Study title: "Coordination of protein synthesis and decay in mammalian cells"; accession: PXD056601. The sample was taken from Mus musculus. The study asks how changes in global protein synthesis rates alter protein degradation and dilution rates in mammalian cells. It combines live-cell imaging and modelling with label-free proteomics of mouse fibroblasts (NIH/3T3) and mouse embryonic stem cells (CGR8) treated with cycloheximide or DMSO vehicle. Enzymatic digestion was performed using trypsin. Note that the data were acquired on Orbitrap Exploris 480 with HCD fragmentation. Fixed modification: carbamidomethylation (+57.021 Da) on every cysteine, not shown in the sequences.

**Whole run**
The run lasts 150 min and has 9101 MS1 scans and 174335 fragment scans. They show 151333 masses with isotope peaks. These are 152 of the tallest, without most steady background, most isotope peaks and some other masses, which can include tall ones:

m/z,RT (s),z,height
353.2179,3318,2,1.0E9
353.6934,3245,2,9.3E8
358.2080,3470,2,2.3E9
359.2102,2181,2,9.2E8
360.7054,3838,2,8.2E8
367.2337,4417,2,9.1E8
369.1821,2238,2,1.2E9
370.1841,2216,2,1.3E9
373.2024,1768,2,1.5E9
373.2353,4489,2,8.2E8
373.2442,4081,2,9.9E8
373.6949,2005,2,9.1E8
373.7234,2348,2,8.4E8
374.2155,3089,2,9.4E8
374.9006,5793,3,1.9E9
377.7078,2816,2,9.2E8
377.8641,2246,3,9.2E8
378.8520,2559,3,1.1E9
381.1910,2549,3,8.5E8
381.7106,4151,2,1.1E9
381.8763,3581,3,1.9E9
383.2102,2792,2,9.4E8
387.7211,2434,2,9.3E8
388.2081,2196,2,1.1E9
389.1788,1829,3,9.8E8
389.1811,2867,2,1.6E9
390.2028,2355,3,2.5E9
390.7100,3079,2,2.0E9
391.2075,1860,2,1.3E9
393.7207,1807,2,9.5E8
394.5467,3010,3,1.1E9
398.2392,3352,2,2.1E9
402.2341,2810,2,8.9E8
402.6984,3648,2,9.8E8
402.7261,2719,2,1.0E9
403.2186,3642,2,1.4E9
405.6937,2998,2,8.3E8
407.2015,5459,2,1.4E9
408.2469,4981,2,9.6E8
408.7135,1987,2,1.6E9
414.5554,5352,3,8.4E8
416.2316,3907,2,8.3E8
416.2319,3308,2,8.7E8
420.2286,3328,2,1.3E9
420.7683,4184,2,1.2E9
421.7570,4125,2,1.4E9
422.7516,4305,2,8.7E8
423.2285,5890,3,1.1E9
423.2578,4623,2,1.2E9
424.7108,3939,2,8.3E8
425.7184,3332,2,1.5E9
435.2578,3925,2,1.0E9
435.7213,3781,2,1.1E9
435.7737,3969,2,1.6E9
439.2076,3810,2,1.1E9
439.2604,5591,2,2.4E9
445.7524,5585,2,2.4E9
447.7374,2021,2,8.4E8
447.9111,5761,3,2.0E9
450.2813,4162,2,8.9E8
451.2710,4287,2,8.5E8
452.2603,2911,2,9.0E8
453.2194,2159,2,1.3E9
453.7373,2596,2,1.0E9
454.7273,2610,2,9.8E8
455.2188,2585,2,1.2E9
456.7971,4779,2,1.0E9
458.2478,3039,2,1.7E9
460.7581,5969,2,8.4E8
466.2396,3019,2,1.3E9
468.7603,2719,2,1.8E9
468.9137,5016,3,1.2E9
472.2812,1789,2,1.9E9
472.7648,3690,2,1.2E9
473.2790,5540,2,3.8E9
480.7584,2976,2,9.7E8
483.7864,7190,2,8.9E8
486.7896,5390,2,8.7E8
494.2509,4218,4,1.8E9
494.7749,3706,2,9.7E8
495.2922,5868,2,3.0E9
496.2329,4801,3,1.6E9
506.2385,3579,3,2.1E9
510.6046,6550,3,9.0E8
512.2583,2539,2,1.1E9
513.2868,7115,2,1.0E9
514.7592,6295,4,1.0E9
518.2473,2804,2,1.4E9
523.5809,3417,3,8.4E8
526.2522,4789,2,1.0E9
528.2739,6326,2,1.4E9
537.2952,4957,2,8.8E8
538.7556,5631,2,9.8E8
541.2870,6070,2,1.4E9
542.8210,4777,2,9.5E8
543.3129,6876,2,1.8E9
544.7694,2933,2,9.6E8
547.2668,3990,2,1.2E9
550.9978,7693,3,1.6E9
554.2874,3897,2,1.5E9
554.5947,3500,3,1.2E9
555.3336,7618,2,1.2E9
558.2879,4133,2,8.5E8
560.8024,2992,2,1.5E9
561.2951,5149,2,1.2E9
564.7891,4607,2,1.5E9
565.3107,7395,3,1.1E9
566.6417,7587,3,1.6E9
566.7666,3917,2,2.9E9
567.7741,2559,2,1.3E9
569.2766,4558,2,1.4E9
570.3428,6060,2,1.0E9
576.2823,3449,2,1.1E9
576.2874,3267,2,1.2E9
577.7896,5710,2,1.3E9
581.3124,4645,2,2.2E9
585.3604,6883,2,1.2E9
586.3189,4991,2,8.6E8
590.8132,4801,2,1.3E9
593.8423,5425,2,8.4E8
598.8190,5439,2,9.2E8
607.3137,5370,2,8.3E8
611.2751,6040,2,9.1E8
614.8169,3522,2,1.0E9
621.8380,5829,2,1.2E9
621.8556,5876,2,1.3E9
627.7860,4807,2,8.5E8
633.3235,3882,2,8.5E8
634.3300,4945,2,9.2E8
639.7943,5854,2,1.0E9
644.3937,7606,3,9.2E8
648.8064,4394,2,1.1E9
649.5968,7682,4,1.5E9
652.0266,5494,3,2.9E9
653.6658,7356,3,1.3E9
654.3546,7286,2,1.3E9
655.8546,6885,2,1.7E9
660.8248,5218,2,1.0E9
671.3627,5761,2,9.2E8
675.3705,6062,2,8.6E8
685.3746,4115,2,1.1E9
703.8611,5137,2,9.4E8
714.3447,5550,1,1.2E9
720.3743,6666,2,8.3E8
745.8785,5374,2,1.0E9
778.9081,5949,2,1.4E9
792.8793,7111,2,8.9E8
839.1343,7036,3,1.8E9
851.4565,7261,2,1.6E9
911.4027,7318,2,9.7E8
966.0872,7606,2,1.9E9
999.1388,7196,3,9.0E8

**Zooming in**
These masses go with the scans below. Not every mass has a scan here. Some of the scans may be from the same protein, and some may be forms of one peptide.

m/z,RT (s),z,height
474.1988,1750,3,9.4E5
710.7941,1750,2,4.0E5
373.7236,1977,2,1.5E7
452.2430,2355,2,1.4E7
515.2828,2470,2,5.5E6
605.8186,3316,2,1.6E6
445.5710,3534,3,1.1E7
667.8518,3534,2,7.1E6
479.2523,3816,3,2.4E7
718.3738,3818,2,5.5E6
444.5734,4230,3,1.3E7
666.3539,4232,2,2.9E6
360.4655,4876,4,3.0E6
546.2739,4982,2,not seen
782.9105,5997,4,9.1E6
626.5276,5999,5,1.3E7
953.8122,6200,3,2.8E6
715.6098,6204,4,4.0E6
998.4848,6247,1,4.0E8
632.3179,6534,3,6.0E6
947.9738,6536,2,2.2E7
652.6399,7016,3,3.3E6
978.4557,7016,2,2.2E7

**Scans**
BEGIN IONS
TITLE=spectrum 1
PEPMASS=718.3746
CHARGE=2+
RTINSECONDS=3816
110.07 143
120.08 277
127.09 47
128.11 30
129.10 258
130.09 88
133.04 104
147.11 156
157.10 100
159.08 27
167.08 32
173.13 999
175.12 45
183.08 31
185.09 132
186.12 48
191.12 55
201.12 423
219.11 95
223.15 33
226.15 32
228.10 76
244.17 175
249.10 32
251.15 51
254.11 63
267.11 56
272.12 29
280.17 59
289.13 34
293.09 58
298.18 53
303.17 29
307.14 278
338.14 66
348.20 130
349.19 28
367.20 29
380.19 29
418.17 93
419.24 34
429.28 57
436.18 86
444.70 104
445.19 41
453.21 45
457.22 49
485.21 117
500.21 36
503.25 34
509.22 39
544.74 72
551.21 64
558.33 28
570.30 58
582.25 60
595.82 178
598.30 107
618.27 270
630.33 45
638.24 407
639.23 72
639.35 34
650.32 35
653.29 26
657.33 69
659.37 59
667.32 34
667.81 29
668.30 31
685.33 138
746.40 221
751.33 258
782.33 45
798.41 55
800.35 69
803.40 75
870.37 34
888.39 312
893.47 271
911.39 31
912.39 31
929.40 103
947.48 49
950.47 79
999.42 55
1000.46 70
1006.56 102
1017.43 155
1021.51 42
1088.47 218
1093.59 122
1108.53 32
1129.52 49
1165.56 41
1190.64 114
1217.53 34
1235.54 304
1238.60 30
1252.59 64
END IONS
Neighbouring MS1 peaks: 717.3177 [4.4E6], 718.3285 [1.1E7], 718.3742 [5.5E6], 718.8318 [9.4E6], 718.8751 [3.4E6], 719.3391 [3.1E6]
Suggested sequence: ASSPSLFSTEGKPK, 0.99
Ion assignments:
| m/z | ion |
|---|---|
| 120.08 | immonium F |
| 129.10 | y1-H2O |
| 130.09 | y1-NH3 |
| 147.11 | y1 |
| 159.08 | b2 |
| 226.15 | y2-H2O |
| 228.10 | b3-H2O |
| 244.17 | y2 |
| 254.11 | internal-SSP-H2O |
| 272.12 | internal-SSP |
| 280.17 | internal-PSL-H2O |
| 298.18 | internal-PSL |
| 429.28 | y4 |
| 558.33 | y5 |
| 595.82 | y11²⁺ |
| 630.33 | y12-H2O²⁺ |
| 639.35 | y12²⁺ |
| 659.37 | y6 |
| 746.40 | y7 |
| 893.47 | y8 |
| 1006.56 | y9 |
| 1093.59 | y10 |
| 1190.64 | y11 |

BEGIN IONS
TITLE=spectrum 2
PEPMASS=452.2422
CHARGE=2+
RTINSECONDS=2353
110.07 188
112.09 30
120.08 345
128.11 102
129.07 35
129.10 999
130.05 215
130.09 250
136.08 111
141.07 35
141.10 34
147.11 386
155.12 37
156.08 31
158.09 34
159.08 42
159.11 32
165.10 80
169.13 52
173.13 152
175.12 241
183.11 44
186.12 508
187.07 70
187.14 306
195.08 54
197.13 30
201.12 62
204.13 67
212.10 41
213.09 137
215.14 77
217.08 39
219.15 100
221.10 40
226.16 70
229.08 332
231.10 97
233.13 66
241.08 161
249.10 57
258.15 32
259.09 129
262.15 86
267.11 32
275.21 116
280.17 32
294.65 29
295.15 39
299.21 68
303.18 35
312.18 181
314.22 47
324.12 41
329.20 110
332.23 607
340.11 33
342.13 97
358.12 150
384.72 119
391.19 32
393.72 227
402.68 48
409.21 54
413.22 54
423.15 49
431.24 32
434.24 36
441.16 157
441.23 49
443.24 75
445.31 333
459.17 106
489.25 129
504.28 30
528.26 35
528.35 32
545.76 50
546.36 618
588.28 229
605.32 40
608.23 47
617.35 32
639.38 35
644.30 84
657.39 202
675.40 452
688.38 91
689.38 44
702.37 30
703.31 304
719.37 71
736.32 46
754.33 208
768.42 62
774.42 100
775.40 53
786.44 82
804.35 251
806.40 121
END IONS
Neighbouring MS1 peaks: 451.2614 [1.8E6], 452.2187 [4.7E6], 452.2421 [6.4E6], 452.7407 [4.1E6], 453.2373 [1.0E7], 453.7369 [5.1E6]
Suggested sequence: [Acetyl]-GEETIGKK, 0.99
Ion assignments:
| m/z | ion |
|---|---|
| 129.10 | y1-H2O |
| 130.09 | y1-NH3 |
| 147.11 | y1 |
| 229.08 | b2 |
| 275.21 | y2 |
| 299.21 | internal-IGK |
| 314.22 | y3-H2O |
| 329.20 | y6-H2O²⁺ |
| 332.23 | y3 |
| 340.11 | b3-H2O |
| 358.12 | b3 |
| 393.72 | y7-H2O²⁺ |
| 441.16 | b4-H2O |
| 443.24 | p-H2O²⁺ |
| 445.31 | y4 |
| 459.17 | b4 |
| 528.35 | y5-H2O |
| 546.36 | y5 |
| 657.39 | y6-H2O |
| 675.40 | y6 |
| 786.44 | y7-H2O |
Likely co-fragmented peptide: VSNTLESR, charge 2, m/z 453.24; its peaks: y1 175.12, y2 262.15, y3 391.19, y5 605.32, y6 719.37, y7 806.40

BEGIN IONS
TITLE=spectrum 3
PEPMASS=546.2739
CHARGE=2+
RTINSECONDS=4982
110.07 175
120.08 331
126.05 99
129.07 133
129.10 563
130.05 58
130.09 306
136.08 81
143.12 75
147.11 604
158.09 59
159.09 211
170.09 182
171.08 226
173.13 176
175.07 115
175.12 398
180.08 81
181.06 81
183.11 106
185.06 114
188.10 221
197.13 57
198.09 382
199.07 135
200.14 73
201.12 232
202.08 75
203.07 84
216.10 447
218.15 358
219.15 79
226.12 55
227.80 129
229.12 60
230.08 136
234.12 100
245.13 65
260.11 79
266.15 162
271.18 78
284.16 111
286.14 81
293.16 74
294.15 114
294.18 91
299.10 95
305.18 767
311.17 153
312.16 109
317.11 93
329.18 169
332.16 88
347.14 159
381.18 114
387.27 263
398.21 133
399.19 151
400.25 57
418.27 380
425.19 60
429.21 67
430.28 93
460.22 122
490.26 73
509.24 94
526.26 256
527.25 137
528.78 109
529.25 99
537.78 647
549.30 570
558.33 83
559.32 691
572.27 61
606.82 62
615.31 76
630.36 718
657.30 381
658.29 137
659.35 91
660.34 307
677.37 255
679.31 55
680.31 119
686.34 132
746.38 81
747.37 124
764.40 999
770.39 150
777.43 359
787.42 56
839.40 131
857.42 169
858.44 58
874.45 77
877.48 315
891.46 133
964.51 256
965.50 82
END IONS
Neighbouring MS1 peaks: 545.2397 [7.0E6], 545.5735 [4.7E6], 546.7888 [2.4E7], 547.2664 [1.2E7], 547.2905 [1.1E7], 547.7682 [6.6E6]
Suggested sequence: [Gln->pyro-Glu]-QSLSQM[Oxidation]LSAK, 0.99
Ion assignments:
| m/z | ion |
|---|---|
| 129.10 | y1-H2O |
| 130.09 | y1-NH3 |
| 147.11 | y1 |
| 171.08 | a2 |
| 181.06 | b2-H2O |
| 199.07 | b2 |
| 200.14 | y2-H2O |
| 201.12 | y2-NH3 |
| 218.15 | y2 |
| 284.16 | a3 |
| 294.15 | b3-H2O |
| 305.18 | y3 |
| 311.17 | internal-LSQ-H2O |
| 312.16 | b3 |
| 329.18 | internal-LSQ |
| 381.18 | b4-H2O |
| 399.19 | b4 |
| 400.25 | y4-H2O |
| 418.27 | y4 |
| 509.24 | b5-H2O |
| 527.25 | b5 |

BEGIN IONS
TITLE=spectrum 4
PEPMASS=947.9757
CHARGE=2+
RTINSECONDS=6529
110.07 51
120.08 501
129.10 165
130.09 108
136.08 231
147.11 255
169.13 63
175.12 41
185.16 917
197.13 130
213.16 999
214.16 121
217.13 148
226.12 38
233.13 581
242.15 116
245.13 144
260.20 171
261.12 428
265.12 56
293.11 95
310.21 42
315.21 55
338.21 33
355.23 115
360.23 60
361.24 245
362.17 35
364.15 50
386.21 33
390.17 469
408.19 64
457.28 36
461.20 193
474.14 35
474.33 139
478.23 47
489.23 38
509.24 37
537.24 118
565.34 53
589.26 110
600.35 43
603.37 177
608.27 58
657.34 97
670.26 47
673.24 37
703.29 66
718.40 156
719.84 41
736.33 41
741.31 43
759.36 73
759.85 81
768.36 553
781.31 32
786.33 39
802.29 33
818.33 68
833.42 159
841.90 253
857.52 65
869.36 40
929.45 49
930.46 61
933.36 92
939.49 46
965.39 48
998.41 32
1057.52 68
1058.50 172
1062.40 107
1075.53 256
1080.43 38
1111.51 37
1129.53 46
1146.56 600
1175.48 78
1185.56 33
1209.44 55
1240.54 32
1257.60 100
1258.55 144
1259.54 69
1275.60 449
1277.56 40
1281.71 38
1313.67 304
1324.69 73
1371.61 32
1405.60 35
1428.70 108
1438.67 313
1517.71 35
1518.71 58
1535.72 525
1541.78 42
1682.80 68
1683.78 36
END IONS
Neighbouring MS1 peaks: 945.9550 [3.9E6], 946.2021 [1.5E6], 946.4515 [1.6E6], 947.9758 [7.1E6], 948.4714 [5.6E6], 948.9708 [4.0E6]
Suggested sequence: VIFPYEAQNDDELTIK, 0.99
Ion assignments:
| m/z | ion |
|---|---|
| 120.08 | immonium F |
| 129.10 | y1-H2O |
| 130.09 | y1-NH3 |
| 136.08 | immonium Y |
| 147.11 | y1 |
| 185.16 | a2 |
| 213.16 | b2 |
| 217.13 | internal-FP-CO |
| 233.13 | internal-PY-CO |
| 245.13 | internal-FP |
| 260.20 | y2 |
| 261.12 | internal-PY |
| 265.12 | internal-YE-CO |
| 293.11 | internal-YE |
| 360.23 | b3 |
| 361.24 | y3 |
| 364.15 | internal-YEA |
| 390.17 | internal-PYE |
| 408.19 | internal-FPY |
| 457.28 | b4 |
| 461.20 | internal-PYEA |
| 474.33 | y4 |
| 537.24 | internal-FPYE |
| 589.26 | internal-PYEAQ |
| 603.37 | y5 |
| 718.40 | y6 |
| 719.84 | y12²⁺ |
| 759.36 | y13-H2O²⁺ |
| 759.85 | y13-NH3²⁺ |
| 768.36 | y13²⁺ |
| 833.42 | y7 |
| 841.90 | y14²⁺ |
| 929.45 | y8-H2O |
| 1057.52 | y9-H2O |
| 1058.50 | y9-NH3 |
| 1075.53 | y9 |
| 1129.53 | y10-NH3 |
| 1146.56 | y10 |
| 1257.60 | y11-H2O |
| 1275.60 | y11 |
| 1438.67 | y12 |
| 1518.71 | y13-NH3 |
| 1535.72 | y13 |
| 1682.80 | y14 |

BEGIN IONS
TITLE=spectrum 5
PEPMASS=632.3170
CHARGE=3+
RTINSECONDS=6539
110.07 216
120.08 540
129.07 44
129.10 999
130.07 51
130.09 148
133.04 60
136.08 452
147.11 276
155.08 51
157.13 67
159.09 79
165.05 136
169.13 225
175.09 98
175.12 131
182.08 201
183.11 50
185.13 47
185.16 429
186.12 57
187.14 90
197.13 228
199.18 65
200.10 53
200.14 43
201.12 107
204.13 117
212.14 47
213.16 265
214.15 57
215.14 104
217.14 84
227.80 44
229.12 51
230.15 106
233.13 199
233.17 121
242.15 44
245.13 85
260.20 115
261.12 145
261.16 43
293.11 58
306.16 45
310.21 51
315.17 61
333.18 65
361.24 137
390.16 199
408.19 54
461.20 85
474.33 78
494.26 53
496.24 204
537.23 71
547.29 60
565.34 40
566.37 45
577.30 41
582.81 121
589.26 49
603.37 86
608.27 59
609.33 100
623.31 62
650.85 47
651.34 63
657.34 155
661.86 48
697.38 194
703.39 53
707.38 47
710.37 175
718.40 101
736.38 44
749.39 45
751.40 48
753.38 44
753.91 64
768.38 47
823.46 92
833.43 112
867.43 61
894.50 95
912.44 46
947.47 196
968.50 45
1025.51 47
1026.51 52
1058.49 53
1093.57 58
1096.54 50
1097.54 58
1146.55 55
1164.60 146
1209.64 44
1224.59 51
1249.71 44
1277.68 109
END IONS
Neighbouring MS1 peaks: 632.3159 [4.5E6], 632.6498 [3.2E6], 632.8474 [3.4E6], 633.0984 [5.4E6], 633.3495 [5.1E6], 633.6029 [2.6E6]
The same neutral mass as scan 4, at another charge and at about the same time. Recurring here: that scan's y1, y2, y3, y4, y5, y6, y7 and y10.
Suggested sequence: VIFPYEAQNDDELTIK, 0.99
Ion assignments:
| m/z | ion |
|---|---|
| 120.08 | immonium F |
| 129.10 | y1-H2O |
| 130.09 | y1-NH3 |
| 136.08 | immonium Y |
| 147.11 | y1 |
| 185.16 | a2 |
| 213.16 | b2 |
| 260.20 | y2 |
| 361.24 | y3 |
| 390.16 | internal-PYE |
| 408.19 | internal-FPY |
| 461.20 | internal-PYEA |
| 474.33 | y4 |
| 537.23 | internal-FPYE |
| 589.26 | internal-PYEAQ |
| 603.37 | y5 |
| 718.40 | y6 |
| 749.39 | b6 |
| 833.43 | y7 |
| 947.47 | y8 |
| 1058.49 | y9-NH3 |
| 1146.55 | y10 |
Likely co-fragmented peptide: TKPVTGNLRPEEALQALTIYEGK, charge 4, m/z 632.85; its peaks: y2 204.13, b2 230.15, y3 333.18, y4 496.24, y5 609.33, y6 710.37, y7 823.46, y8 894.50

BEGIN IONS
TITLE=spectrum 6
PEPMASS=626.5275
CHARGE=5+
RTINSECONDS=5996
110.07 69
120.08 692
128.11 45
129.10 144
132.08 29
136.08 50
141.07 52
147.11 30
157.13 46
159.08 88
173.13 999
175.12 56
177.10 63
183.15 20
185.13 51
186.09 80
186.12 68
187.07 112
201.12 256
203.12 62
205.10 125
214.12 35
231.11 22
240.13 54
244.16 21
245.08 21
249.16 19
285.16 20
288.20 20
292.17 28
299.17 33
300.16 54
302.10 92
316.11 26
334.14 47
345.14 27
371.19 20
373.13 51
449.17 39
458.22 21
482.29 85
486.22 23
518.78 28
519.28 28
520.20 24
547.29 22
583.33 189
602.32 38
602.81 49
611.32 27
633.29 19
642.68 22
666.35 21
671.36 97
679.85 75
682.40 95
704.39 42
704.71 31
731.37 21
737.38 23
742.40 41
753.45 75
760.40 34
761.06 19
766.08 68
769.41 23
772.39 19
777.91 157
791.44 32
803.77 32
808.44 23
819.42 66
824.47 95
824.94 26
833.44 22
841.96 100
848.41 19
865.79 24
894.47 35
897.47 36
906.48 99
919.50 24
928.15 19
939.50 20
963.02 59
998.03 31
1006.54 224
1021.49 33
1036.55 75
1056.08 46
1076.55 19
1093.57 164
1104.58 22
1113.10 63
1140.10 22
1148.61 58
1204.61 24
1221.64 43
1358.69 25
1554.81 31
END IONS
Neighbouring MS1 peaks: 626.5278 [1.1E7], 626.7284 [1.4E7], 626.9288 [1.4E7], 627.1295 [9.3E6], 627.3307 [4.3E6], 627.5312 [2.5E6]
Suggested sequence: SIFGEDALANVSIEKPVHQGPDAAVTGHIR, 0.99
Ion assignments:
| m/z | ion |
|---|---|
| 110.07 | immonium H |
| 120.08 | immonium F |
| 141.07 | internal-TG-H2O |
| 157.13 | internal-AL-CO |
| 159.08 | internal-TG |
| 173.13 | a2 |
| 175.12 | y1 |
| 177.10 | internal-FG-CO |
| 185.13 | internal-AL |
| 186.09 | internal-AN |
| 186.12 | internal-NV-CO |
| 187.07 | internal-GE |
| 201.12 | b2 |
| 205.10 | internal-FG |
| 214.12 | internal-NV |
| 245.08 | internal-ED |
| 285.16 | internal-ANV |
| 288.20 | y2 |
| 292.17 | y5²⁺ |
| 299.17 | internal-LAN |
| 300.16 | internal-DAL |
| 302.10 | internal-GED |
| 316.11 | internal-EDA |
| 334.14 | internal-FGE |
| 371.19 | internal-DALA |
| 373.13 | internal-GEDA |
| 449.17 | internal-FGED |
| 482.29 | y4 |
| 518.78 | y10²⁺ |
| 547.29 | y11²⁺ |
| 583.33 | y5 |
| 602.32 | y12-H2O²⁺ |
| 602.81 | y12-NH3²⁺ |
| 611.32 | y12²⁺ |
| 671.36 | y19³⁺ |
| 679.85 | y13²⁺ |
| 682.40 | y6 |
| 704.39 | y20³⁺ |
| 742.40 | y21³⁺ |
| 766.08 | y22³⁺ |
| 777.91 | y15²⁺ |
| 803.77 | y23³⁺ |
| 824.47 | y8 |
| 833.44 | y16-NH3²⁺ |
| 841.96 | y16²⁺ |
| 865.79 | y25³⁺ |
| 897.47 | y17-H2O²⁺ |
| 906.48 | y17²⁺ |
| 939.50 | y9 |
| 963.02 | y18²⁺ |
| 998.03 | y19-NH3²⁺ |
| 1006.54 | y19²⁺ |
| 1036.55 | y10 |
| 1056.08 | y20²⁺ |
| 1076.55 | y11-NH3 |
| 1093.57 | y11 |
| 1104.58 | y21-NH3²⁺ |
| 1113.10 | y21²⁺ |
| 1140.10 | y22-NH3²⁺ |
| 1148.61 | y22²⁺ |
| 1204.61 | y12-NH3 |
| 1221.64 | y12 |
| 1358.69 | y13 |
| 1554.81 | y15 |

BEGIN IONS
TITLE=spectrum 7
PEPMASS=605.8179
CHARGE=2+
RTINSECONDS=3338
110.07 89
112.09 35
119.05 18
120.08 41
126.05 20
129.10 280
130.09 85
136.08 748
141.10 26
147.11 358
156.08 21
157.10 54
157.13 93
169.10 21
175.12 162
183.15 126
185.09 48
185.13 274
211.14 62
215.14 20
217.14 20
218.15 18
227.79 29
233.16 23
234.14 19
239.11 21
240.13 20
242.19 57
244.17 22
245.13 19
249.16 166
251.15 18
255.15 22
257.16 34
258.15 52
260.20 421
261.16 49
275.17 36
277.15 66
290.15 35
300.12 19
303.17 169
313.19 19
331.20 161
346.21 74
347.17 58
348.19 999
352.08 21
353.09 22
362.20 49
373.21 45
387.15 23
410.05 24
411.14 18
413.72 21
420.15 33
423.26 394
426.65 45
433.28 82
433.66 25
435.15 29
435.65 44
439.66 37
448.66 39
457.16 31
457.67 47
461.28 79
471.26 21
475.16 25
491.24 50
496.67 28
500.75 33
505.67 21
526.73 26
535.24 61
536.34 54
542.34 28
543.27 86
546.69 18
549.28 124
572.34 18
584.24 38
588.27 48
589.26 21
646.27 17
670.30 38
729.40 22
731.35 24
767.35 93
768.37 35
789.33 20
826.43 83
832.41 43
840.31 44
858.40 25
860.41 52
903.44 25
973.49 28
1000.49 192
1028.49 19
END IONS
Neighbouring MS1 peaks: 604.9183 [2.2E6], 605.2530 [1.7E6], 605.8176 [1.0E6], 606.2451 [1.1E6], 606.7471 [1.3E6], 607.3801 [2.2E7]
Suggested sequence: LPPATSTPDPSK, 0.99
Ion assignments:
| m/z | ion |
|---|---|
| 129.10 | y1-H2O |
| 130.09 | y1-NH3 |
| 147.11 | y1 |
| 183.15 | a2 |
| 211.14 | b2 |
| 234.14 | y2 |
| 313.19 | y3-H2O |
| 331.20 | y3 |
| 500.75 | y10²⁺ |
| 543.27 | y5 |
| 549.28 | y11²⁺ |
| 731.35 | y7 |
| 832.41 | y8 |
| 903.44 | y9 |
| 1000.49 | y10 |

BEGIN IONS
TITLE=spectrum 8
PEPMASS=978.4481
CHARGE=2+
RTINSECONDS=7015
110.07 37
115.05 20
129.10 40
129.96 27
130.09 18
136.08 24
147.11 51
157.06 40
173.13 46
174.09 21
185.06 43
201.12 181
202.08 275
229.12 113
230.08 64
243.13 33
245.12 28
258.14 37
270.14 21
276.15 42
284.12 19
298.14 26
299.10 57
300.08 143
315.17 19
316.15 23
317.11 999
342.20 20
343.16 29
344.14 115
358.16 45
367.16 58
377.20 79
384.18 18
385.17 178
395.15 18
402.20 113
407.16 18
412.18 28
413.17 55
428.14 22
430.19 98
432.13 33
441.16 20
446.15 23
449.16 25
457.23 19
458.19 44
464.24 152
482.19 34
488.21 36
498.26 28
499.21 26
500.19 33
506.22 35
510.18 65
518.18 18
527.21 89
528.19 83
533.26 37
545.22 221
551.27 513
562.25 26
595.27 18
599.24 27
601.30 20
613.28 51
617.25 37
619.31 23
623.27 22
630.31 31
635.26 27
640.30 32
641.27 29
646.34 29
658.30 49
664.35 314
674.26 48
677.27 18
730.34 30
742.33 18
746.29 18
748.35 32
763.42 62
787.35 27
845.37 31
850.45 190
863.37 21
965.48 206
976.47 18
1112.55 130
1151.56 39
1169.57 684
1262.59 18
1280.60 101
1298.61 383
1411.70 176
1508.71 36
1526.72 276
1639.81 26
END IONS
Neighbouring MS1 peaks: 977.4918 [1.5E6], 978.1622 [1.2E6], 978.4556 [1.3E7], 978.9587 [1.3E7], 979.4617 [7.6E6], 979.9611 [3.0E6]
Suggested sequence: SNDIDLEGFDSVISSTEK, 0.90
Ion assignments:
| m/z | ion |
|---|---|
| 129.10 | y1-H2O |
| 130.09 | y1-NH3 |
| 147.11 | y1 |
| 173.13 | internal-IS-CO |
| 174.09 | a2 |
| 185.06 | b2-NH3 |
| 201.12 | internal-IS |
| 202.08 | b2 |
| 229.12 | internal-DI |
| 230.08 | internal-ND |
| 243.13 | internal-LE |
| 258.14 | y2-H2O |
| 276.15 | y2 |
| 299.10 | b3-H2O |
| 300.08 | b3-NH3 |
| 317.11 | b3 |
| 342.20 | internal-IDL |
| 343.16 | internal-NDI |
| 344.14 | internal-DID |
| 358.16 | internal-DLE |
| 377.20 | y3 |
| 402.20 | a4 |
| 407.16 | internal-GFDS |
| 412.18 | b4-H2O |
| 413.17 | b4-NH3 |
| 430.19 | b4 |
| 457.23 | internal-DIDL |
| 458.19 | internal-NDID |
| 464.24 | y4 |
| 527.21 | b5-H2O |
| 528.19 | b5-NH3 |
| 533.26 | y5-H2O |
| 545.22 | b5 |
| 551.27 | y5 |
| 640.30 | b6-H2O |
| 641.27 | b6-NH3 |
| 646.34 | y6-H2O |
| 658.30 | b6 |
| 664.35 | y6 |
| 763.42 | y7 |
| 787.35 | b7 |
| 850.45 | y8 |
| 965.48 | y9 |
| 1112.55 | y10 |
| 1151.56 | y11-H2O |
| 1169.57 | y11 |
| 1280.60 | y12-H2O |
| 1298.61 | y12 |
| 1411.70 | y13 |
| 1508.71 | y14-H2O |
| 1526.72 | y14 |
| 1639.81 | y15 |

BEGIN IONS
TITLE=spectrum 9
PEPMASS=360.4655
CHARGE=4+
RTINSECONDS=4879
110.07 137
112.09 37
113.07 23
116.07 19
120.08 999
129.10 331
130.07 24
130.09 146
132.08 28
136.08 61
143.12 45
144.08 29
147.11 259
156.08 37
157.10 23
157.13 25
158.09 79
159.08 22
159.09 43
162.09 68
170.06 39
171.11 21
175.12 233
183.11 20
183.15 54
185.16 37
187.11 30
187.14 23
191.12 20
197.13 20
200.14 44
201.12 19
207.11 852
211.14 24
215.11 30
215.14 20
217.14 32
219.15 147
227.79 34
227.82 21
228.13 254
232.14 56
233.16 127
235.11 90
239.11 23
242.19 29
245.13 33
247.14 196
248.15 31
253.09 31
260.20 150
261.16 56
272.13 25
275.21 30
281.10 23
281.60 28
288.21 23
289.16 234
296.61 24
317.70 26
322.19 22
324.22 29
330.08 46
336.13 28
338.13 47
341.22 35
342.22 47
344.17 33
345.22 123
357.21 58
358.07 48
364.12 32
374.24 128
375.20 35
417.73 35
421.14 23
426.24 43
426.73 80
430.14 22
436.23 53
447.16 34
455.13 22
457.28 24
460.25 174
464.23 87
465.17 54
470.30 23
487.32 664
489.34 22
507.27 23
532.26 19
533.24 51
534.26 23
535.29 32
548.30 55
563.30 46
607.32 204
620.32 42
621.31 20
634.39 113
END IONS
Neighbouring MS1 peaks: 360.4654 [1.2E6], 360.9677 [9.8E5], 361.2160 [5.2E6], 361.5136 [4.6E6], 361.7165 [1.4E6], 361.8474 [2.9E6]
Suggested sequence: FVLPLQDHTIKK, 0.90
Ion assignments:
| m/z | ion |
|---|---|
| 110.07 | immonium H |
| 120.08 | immonium F |
| 129.10 | y1-H2O |
| 130.09 | y1-NH3 |
| 147.11 | y1 |
| 219.15 | a2 |
| 247.14 | b2 |
| 275.21 | y2 |
| 426.24 | y7-H2O²⁺ |
| 426.73 | y7-NH3²⁺ |
| 457.28 | b4 |
| 489.34 | y4 |

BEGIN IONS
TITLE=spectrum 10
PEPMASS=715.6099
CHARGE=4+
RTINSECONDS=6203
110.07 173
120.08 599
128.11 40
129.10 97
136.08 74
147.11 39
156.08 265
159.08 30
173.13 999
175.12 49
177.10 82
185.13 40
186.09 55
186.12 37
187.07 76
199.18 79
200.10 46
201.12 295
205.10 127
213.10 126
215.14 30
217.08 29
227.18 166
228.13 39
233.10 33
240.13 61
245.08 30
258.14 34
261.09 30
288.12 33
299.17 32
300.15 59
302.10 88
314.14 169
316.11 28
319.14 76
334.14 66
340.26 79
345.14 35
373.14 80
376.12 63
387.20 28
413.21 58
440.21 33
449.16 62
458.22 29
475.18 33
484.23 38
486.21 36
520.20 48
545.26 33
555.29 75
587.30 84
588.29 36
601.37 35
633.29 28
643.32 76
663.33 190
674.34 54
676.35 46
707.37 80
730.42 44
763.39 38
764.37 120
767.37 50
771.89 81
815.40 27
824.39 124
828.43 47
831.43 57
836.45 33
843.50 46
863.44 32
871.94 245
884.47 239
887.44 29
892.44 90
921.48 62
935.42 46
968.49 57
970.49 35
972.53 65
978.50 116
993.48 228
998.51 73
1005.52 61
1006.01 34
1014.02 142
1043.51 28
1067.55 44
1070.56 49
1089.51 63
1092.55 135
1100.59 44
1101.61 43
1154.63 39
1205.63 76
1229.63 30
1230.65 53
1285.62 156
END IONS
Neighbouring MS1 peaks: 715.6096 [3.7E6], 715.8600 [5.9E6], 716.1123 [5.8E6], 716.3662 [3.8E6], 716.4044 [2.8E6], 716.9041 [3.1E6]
Relative to scan 6, this peptide measures about 269.19 Da lighter. Recurring here: that scan's b2. Shifted by that mass: that scan's y4 to 213.10 (y2 here), y5 to 314.14 (y3 here), y6 to 413.21 (y4 here), y8 to 555.29 (y6 here), y10 to 767.37 (y8 here).
Suggested sequence: SIFGEDALANVSIEKPVHQGPDAAVTGH, 0.99
Ion assignments:
| m/z | ion |
|---|---|
| 110.07 | immonium H |
| 120.08 | immonium F |
| 156.08 | y1 |
| 159.08 | internal-TG |
| 173.13 | a2 |
| 177.10 | internal-FG-CO |
| 185.13 | internal-AL |
| 186.09 | internal-AN |
| 187.07 | internal-GE |
| 201.12 | b2 |
| 205.10 | internal-FG |
| 213.10 | y2 |
| 240.13 | internal-EK-H2O |
| 245.08 | internal-ED |
| 258.14 | internal-EK |
| 299.17 | internal-LAN |
| 300.15 | internal-DAL |
| 302.10 | internal-GED |
| 314.14 | y3 |
| 316.11 | internal-EDA |
| 334.14 | internal-FGE |
| 373.14 | internal-GEDA |
| 387.20 | b4-H2O |
| 413.21 | y4 |
| 449.16 | internal-FGED |
| 545.26 | y11²⁺ |
| 555.29 | y6 |
| 643.32 | y13²⁺ |
| 676.35 | y20³⁺ |
| 707.37 | y14²⁺ |
| 767.37 | y8 |
| 771.89 | y15²⁺ |
| 824.39 | y9 |
| 828.43 | y16²⁺ |
| 863.44 | y17-NH3²⁺ |
| 871.94 | y17²⁺ |
| 921.48 | y18²⁺ |
| 935.42 | y10-NH3 |
| 978.50 | y19²⁺ |
| 1014.02 | y20²⁺ |
| 1070.56 | y21²⁺ |
| 1089.51 | y11 |
| 1285.62 | y13 |

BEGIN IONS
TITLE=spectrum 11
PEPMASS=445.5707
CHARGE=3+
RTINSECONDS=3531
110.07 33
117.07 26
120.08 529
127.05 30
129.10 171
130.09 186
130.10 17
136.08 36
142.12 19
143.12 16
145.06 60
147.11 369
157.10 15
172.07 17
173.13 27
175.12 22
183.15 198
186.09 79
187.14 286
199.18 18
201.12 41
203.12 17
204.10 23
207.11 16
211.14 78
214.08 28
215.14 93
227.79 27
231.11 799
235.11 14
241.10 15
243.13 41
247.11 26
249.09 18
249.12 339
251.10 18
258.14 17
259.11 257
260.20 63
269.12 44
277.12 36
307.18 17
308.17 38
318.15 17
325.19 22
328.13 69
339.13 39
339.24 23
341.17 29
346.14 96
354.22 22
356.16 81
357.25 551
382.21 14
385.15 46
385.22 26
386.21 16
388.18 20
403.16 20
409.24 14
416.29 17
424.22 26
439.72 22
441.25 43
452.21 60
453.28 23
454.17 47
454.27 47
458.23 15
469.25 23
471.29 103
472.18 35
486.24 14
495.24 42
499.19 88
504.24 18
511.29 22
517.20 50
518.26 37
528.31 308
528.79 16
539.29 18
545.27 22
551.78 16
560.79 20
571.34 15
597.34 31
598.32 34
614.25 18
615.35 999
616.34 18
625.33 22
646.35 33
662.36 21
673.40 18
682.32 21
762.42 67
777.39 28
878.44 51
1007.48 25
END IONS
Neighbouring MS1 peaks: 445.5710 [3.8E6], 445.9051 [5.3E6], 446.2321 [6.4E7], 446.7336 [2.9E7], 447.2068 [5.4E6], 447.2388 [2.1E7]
Suggested sequence: TIIETMKDQQK, 0.99
Ion assignments:
| m/z | ion |
|---|---|
| 129.10 | y1-H2O |
| 130.09 | y1-NH3 |
| 147.11 | y1 |
| 187.14 | a2 |
| 215.14 | b2 |
| 258.14 | y2-NH3 |
| 385.22 | y3-H2O |
| 386.21 | y3-NH3 |
| 439.72 | y7²⁺ |
| 458.23 | b8-NH3²⁺ |
| 495.24 | y8-H2O²⁺ |
| 504.24 | y8²⁺ |
| 518.26 | y4 |
| 551.78 | y9-H2O²⁺ |
| 560.79 | y9²⁺ |
| 646.35 | y5 |
| 777.39 | y6 |
| 878.44 | y7 |
| 1007.48 | y8 |
Likely co-fragmented peptide: EFSGNPIK, charge 2, m/z 446.23; its peaks: y2 260.20, b2 277.12, y3 357.25, y4 471.29, y5 528.31, y6 615.35, y7 762.42

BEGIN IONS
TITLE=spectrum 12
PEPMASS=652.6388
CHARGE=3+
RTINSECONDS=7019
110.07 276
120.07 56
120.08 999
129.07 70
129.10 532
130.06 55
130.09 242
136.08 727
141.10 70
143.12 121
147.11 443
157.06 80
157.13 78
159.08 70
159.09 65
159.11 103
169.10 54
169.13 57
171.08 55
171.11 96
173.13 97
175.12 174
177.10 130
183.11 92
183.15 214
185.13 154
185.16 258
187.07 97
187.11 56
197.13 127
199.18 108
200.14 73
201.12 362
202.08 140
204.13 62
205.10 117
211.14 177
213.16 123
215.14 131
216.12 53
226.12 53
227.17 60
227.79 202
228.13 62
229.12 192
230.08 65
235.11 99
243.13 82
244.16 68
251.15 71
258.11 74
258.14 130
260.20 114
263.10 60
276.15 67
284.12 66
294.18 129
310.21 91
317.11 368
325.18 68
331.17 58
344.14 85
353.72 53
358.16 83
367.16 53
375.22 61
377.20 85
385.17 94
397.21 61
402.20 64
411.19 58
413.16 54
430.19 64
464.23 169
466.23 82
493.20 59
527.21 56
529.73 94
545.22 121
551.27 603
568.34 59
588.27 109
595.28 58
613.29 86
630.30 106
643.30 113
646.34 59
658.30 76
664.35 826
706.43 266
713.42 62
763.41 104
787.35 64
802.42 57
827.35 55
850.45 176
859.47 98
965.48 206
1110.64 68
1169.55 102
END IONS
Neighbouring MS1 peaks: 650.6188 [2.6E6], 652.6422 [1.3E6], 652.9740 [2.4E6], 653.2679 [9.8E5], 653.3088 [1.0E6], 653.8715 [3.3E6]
The same neutral mass as scan 8, at another charge and at about the same time. The peaks in common include scan 8's y3, y4, y5, y6, y7, y8, y9 and y11.
Suggested sequence: SNDIDLEGFDSVISSTEK, 0.99
Ion assignments:
| m/z | ion |
|---|---|
| 120.08 | immonium F |
| 129.10 | y1-H2O |
| 130.09 | y1-NH3 |
| 147.11 | y1 |
| 202.08 | b2 |
| 258.14 | y2-H2O |
| 276.15 | y2 |
| 317.11 | b3 |
| 344.14 | internal-DID |
| 358.16 | internal-DLE |
| 377.20 | y3 |
| 402.20 | a4 |
| 413.16 | b4-NH3 |
| 430.19 | b4 |
| 464.23 | y4 |
| 527.21 | b5-H2O |
| 545.22 | b5 |
| 551.27 | y5 |
| 646.34 | y6-H2O |
| 658.30 | b6 |
| 664.35 | y6 |
| 763.41 | y7 |
| 787.35 | b7 |
| 827.35 | b8-NH3 |
| 850.45 | y8 |
| 965.48 | y9 |
| 1169.55 | y11 |

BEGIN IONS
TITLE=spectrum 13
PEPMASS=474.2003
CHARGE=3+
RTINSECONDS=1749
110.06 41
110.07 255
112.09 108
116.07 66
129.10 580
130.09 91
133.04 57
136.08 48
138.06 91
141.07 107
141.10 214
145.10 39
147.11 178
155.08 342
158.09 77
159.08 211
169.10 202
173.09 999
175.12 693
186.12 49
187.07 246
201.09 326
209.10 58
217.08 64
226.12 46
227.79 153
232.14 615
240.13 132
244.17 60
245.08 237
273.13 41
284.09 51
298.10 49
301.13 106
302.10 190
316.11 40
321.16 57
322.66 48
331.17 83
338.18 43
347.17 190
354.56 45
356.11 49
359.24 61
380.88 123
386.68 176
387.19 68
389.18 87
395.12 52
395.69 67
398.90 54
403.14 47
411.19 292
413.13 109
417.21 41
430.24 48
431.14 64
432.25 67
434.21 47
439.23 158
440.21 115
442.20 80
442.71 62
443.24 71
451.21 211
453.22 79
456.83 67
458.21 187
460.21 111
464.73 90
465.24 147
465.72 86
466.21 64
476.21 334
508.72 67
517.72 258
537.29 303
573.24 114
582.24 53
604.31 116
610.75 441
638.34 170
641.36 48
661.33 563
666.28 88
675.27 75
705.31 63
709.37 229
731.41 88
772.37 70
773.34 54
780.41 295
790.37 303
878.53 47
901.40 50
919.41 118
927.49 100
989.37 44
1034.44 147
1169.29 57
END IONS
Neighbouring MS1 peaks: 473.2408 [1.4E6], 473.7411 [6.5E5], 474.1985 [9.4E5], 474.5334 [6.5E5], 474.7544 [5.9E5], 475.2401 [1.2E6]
Suggested sequence: AEGEDEEGKEDGR, 0.99
Ion assignments:
| m/z | ion |
|---|---|
| 112.09 | immonium R-NH3 |
| 158.09 | y1-NH3 |
| 159.08 | internal-EG-CO |
| 173.09 | a2 |
| 175.12 | y1 |
| 186.12 | internal-GK |
| 187.07 | internal-EG |
| 201.09 | b2 |
| 217.08 | internal-ED-CO |
| 232.14 | y2 |
| 245.08 | internal-ED |
| 284.09 | internal-GED-H2O |
| 302.10 | internal-GED |
| 322.66 | y6-NH3²⁺ |
| 331.17 | y6²⁺ |
| 347.17 | y3 |
| 386.68 | y7-H2O²⁺ |
| 395.69 | y7²⁺ |
| 431.14 | internal-EGED |
| 451.21 | y8-H2O²⁺ |
| 460.21 | y8²⁺ |
| 476.21 | y4 |
| 508.72 | y9-H2O²⁺ |
| 517.72 | y9²⁺ |
| 573.24 | y10-H2O²⁺ |
| 582.24 | y10²⁺ |
| 604.31 | y5 |
| 610.75 | y11²⁺ |
| 661.33 | y6 |
| 666.28 | y12-H2O²⁺ |
| 675.27 | y12²⁺ |
| 772.37 | y7-H2O |
| 773.34 | y7-NH3 |
| 790.37 | y7 |
| 901.40 | y8-H2O |
| 919.41 | y8 |
| 1034.44 | y9 |
Likely co-fragmented peptide: APAATPQHR, charge 2, m/z 474.76; its peaks: b2 169.10, b3 240.13, y4 537.29, y5 638.34, y6 709.37, y7 780.41

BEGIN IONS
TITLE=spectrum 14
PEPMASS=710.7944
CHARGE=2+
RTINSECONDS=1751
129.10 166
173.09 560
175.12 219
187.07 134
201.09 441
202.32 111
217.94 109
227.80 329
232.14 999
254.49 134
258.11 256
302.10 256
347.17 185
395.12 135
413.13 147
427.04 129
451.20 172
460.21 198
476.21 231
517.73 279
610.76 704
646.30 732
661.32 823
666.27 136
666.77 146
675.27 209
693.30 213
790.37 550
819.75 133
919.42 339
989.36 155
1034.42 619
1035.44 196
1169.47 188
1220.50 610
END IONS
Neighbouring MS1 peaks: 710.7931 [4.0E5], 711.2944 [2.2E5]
The same neutral mass as scan 13, at another charge and at about the same time. The peaks in common include that scan's y6, y7, y8, y8²⁺, y9, y9²⁺, y11²⁺ and y12²⁺.
Suggested sequence: AEGEDEEGKEDGR, 0.99
Ion assignments:
| m/z | ion |
|---|---|
| 173.09 | a2 |
| 175.12 | y1 |
| 187.07 | internal-EG |
| 201.09 | b2 |
| 232.14 | y2 |
| 258.11 | b3 |
| 302.10 | internal-GED |
| 347.17 | y3 |
| 451.20 | y8-H2O²⁺ |
| 460.21 | y8²⁺ |
| 476.21 | y4 |
| 517.73 | y9²⁺ |
| 610.76 | y11²⁺ |
| 661.32 | y6 |
| 666.27 | y12-H2O²⁺ |
| 666.77 | y12-NH3²⁺ |
| 675.27 | y12²⁺ |
| 790.37 | y7 |
| 919.42 | y8 |
| 1034.42 | y9 |
| 1220.50 | y11 |

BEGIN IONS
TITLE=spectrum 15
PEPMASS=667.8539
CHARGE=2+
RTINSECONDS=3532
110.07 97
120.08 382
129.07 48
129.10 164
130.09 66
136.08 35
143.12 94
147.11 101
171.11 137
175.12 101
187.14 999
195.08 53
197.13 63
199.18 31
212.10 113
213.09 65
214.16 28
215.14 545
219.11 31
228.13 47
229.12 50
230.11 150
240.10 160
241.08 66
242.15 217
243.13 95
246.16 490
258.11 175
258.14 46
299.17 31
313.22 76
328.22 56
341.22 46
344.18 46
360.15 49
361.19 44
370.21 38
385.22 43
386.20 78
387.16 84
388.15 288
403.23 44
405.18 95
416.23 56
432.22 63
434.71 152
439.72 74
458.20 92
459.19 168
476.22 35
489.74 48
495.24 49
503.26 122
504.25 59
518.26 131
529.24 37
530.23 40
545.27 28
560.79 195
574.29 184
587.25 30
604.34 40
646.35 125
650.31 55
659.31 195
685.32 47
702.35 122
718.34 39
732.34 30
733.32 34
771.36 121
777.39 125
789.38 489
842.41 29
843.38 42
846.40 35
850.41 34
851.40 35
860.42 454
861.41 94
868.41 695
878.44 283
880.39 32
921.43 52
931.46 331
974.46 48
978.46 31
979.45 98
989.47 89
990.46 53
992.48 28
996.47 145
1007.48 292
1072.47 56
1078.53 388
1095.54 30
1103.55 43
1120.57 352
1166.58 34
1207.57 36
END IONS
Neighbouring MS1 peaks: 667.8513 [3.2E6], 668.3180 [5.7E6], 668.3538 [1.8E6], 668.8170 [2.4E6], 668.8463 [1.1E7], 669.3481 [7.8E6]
The same neutral mass as scan 11, at another charge and at about the same time. The peaks in common include that scan's y4, y5, y6, y7, y7²⁺, y8, y8²⁺ and y9²⁺.
Suggested sequence: TIIETMKDQQK, 0.99
Ion assignments:
| m/z | ion |
|---|---|
| 129.10 | y1-H2O |
| 130.09 | y1-NH3 |
| 147.11 | y1 |
| 187.14 | a2 |
| 197.13 | b2-H2O |
| 215.14 | b2 |
| 258.14 | y2-NH3 |
| 328.22 | b3 |
| 385.22 | y3-H2O |
| 386.20 | y3-NH3 |
| 403.23 | y3 |
| 439.72 | y7²⁺ |
| 476.22 | internal-TMKD |
| 495.24 | y8-H2O²⁺ |
| 504.25 | y8²⁺ |
| 518.26 | y4 |
| 560.79 | y9²⁺ |
| 646.35 | y5 |
| 777.39 | y6 |
| 860.42 | y7-H2O |
| 861.41 | y7-NH3 |
| 878.44 | y7 |
| 989.47 | y8-H2O |
| 990.46 | y8-NH3 |
| 1007.48 | y8 |
| 1120.57 | y9 |
Likely co-fragmented peptide: VAAVQPPEEGPSR, charge 2, m/z 668.84; its peaks: b2 171.11, y1 175.12, b3 242.15, b4 341.22, y4 416.23, y5 545.27, y7 771.36, y8 868.41, y9 996.47, y10 1095.54, y11 1166.58

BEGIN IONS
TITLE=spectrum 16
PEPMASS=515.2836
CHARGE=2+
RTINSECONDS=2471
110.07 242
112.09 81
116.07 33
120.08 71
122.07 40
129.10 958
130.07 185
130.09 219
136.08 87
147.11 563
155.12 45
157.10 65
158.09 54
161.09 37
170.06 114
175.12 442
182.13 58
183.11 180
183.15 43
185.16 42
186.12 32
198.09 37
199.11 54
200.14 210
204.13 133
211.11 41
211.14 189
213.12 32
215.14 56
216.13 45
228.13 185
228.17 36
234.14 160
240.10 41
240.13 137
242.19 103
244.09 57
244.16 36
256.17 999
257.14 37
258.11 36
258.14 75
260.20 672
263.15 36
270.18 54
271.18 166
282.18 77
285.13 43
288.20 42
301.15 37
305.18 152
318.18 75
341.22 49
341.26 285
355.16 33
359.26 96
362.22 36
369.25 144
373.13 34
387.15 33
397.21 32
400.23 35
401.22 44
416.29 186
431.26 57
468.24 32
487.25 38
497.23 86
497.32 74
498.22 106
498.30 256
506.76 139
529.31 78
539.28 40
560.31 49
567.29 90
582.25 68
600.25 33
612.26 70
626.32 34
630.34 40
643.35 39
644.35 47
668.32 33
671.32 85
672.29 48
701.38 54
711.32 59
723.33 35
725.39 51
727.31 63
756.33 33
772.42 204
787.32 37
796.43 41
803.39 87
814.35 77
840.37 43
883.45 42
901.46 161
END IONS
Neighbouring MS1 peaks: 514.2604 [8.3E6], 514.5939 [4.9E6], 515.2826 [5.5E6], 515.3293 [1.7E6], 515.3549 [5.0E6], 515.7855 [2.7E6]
Suggested sequence: KEAADPLASK, 0.99
Ion assignments:
| m/z | ion |
|---|---|
| 129.10 | y1-H2O |
| 130.09 | y1-NH3 |
| 147.11 | y1 |
| 216.13 | y2-H2O |
| 234.14 | y2 |
| 240.13 | b2-H2O |
| 258.11 | internal-AAD |
| 258.14 | b2 |
| 282.18 | internal-PLA |
| 305.18 | y3 |
| 355.16 | internal-AADP |
| 387.15 | internal-EAAD |
| 397.21 | internal-ADPL |
| 497.23 | b5-H2O |
| 498.22 | b5-NH3 |
| 630.34 | y6 |
| 701.38 | y7 |
| 725.39 | b7 |
| 772.42 | y8 |
| 796.43 | b8 |
| 883.45 | b9 |
| 901.46 | y9 |

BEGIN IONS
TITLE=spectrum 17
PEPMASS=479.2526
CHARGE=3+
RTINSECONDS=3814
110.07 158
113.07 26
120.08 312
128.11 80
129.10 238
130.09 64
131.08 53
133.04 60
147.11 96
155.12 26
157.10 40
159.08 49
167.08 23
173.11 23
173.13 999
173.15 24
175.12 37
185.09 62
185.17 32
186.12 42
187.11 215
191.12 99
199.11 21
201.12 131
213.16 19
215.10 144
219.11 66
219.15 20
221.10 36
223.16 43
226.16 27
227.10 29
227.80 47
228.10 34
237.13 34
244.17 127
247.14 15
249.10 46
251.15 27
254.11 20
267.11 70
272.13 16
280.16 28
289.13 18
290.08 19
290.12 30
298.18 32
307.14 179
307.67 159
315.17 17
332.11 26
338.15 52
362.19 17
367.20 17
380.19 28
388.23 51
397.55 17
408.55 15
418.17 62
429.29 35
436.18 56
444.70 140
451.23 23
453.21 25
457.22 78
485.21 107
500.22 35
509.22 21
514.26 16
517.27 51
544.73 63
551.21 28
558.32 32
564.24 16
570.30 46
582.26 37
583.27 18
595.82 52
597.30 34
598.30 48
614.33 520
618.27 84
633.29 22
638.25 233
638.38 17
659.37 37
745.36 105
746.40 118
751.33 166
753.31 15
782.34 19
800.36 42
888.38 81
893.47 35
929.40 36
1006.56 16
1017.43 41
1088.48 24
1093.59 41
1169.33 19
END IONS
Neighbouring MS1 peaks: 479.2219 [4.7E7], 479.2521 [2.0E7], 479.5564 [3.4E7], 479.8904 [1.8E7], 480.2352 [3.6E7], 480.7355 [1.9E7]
Same neutral mass as scan 1, at another charge and at about the same time. Recurring here: scan 1's y4, y5, y6, y7, y8, y9, y10 and y11²⁺.
Suggested sequence: ASSPSLFSTEGKPK, 0.99
Ion assignments:
| m/z | ion |
|---|---|
| 120.08 | immonium F |
| 129.10 | y1-H2O |
| 130.09 | y1-NH3 |
| 131.08 | a2 |
| 147.11 | y1 |
| 159.08 | b2 |
| 226.16 | y2-H2O |
| 228.10 | b3-H2O |
| 244.17 | y2 |
| 397.55 | y11³⁺ |
| 429.29 | y4 |
| 558.32 | y5 |
| 595.82 | y11²⁺ |
| 659.37 | y6 |
| 746.40 | y7 |
| 893.47 | y8 |
| 1006.56 | y9 |
| 1093.59 | y10 |
Likely co-fragmented peptide: DVMPEVNR, charge 2, m/z 480.24; its peaks: y1 175.12, b2 215.10, y3 388.23, y4 517.27, y5 614.33, y6 745.36

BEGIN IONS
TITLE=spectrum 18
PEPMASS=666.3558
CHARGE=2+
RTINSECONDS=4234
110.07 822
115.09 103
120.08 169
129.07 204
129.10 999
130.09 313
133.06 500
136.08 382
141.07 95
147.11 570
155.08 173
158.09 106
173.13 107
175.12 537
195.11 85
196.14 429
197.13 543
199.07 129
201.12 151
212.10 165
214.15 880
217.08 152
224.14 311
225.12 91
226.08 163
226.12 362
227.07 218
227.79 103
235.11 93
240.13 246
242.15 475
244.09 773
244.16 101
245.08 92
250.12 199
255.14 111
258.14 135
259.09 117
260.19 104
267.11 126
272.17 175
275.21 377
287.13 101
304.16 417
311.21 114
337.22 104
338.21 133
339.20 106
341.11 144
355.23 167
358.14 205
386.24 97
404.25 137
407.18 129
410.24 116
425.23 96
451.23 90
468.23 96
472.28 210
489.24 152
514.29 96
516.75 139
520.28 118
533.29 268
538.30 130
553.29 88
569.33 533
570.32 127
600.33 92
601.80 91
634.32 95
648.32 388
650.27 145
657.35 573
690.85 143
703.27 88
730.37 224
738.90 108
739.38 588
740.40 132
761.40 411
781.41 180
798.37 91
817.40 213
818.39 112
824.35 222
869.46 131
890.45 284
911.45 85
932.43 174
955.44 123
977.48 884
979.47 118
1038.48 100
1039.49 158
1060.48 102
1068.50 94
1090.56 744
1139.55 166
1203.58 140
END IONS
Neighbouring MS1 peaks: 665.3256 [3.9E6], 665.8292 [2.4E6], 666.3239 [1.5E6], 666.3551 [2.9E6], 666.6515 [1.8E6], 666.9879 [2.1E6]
Suggested sequence: QLLSELDEEKK, 0.99
Ion assignments:
| m/z | ion |
|---|---|
| 129.10 | y1-H2O |
| 130.09 | y1-NH3 |
| 147.11 | y1 |
| 214.15 | a2 |
| 224.14 | b2-H2O |
| 225.12 | b2-NH3 |
| 242.15 | b2 |
| 275.21 | y2 |
| 337.22 | b3-H2O |
| 338.21 | b3-NH3 |
| 355.23 | b3 |
| 386.24 | y3-H2O |
| 404.25 | y3 |
| 425.23 | b4-NH3 |
| 489.24 | y8²⁺ |
| 533.29 | y4 |
| 648.32 | y5 |
| 657.35 | p-H2O²⁺ |
| 761.40 | y6 |
| 781.41 | b7-H2O |
| 890.45 | y7 |
| 977.48 | y8 |
| 1039.49 | b9-H2O |
| 1090.56 | y9 |

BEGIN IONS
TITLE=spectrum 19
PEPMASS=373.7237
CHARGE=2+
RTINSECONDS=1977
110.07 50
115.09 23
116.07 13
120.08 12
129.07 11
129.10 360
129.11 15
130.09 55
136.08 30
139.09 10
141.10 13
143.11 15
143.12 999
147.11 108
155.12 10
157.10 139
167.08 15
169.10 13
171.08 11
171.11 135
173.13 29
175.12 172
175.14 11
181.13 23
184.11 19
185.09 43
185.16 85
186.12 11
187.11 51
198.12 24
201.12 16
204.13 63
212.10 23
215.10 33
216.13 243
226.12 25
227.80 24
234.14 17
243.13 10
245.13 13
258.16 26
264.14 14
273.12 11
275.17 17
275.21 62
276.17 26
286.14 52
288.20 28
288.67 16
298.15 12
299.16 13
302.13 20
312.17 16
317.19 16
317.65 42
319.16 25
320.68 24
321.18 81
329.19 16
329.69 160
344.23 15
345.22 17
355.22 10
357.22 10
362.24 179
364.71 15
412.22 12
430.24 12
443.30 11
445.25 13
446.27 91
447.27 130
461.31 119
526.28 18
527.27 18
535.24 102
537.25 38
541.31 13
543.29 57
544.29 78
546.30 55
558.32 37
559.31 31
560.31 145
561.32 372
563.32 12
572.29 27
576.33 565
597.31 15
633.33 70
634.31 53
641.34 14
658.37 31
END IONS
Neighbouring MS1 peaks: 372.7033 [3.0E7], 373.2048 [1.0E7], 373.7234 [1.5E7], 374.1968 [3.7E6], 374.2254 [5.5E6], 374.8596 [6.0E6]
Suggested sequence: GIDVSKK, 0.99
Ion assignments:
| m/z | ion |
|---|---|
| 129.10 | y1-H2O |
| 130.09 | y1-NH3 |
| 143.12 | a2 |
| 147.11 | y1 |
| 171.11 | b2 |
| 275.21 | y2 |
| 286.14 | b3 |
| 288.67 | y5²⁺ |
| 302.13 | internal-DVS |
| 344.23 | y3-H2O |
| 345.22 | y6²⁺ |
| 362.24 | y3 |
| 443.30 | y4-H2O |
| 461.31 | y4 |
| 558.32 | y5-H2O |
| 559.31 | y5-NH3 |
| 576.33 | y5 |

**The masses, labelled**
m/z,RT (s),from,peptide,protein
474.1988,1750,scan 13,AEGEDEEGKEDGR,Akap8l
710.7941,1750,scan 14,AEGEDEEGKEDGR,Akap8l
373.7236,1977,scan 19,GIDVSKK,Sh3kbp1
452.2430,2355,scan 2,[Acetyl]-GEETIGKK,a variant or close relative of Sh3kbp1
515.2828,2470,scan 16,KEAADPLASK,Copb1
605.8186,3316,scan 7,LPPATSTPDPSK,Sh3kbp1
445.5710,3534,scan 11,TIIETMKDQQK,Sh3kbp1
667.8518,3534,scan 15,TIIETMKDQQK,Sh3kbp1
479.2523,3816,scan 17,ASSPSLFSTEGKPK,Sh3kbp1
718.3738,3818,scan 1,ASSPSLFSTEGKPK,Sh3kbp1
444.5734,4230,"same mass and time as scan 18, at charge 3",QLLSELDEEKK,Sh3kbp1
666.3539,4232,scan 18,QLLSELDEEKK,Sh3kbp1
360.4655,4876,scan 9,FVLPLQDHTIKK,Copb1
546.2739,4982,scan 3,[Gln->pyro-Glu]-QSLSQM[Oxidation]LSAK,Copb1
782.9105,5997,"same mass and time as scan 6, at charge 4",SIFGEDALANVSIEKPVHQGPDAAVTGHIR,Copb1
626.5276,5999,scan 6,SIFGEDALANVSIEKPVHQGPDAAVTGHIR,Copb1
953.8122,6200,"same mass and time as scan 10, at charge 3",SIFGEDALANVSIEKPVHQGPDAAVTGH,Copb1
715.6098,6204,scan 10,SIFGEDALANVSIEKPVHQGPDAAVTGH,Copb1
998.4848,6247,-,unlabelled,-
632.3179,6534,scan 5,VIFPYEAQNDDELTIK,Sh3kbp1
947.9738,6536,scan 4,VIFPYEAQNDDELTIK,Sh3kbp1
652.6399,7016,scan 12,SNDIDLEGFDSVISSTEK,Sh3kbp1
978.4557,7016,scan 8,SNDIDLEGFDSVISSTEK,Sh3kbp1

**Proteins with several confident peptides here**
- Scans 1, 2, 4, 5, 7, 8, 11, 12, 15, 17, 18 and 19: 8 peptides of SH3 domain-containing kinase-binding protein 1 (Sh3kbp1, Q8R550) or of its close relatives.
- Scans 3, 6, 9, 10 and 16: 5 peptides of Coatomer subunit beta (Copb1, Q9JIF7). These scans cover residues 65-76, 637-646, 703-712 and 899-928 of its 953 residues.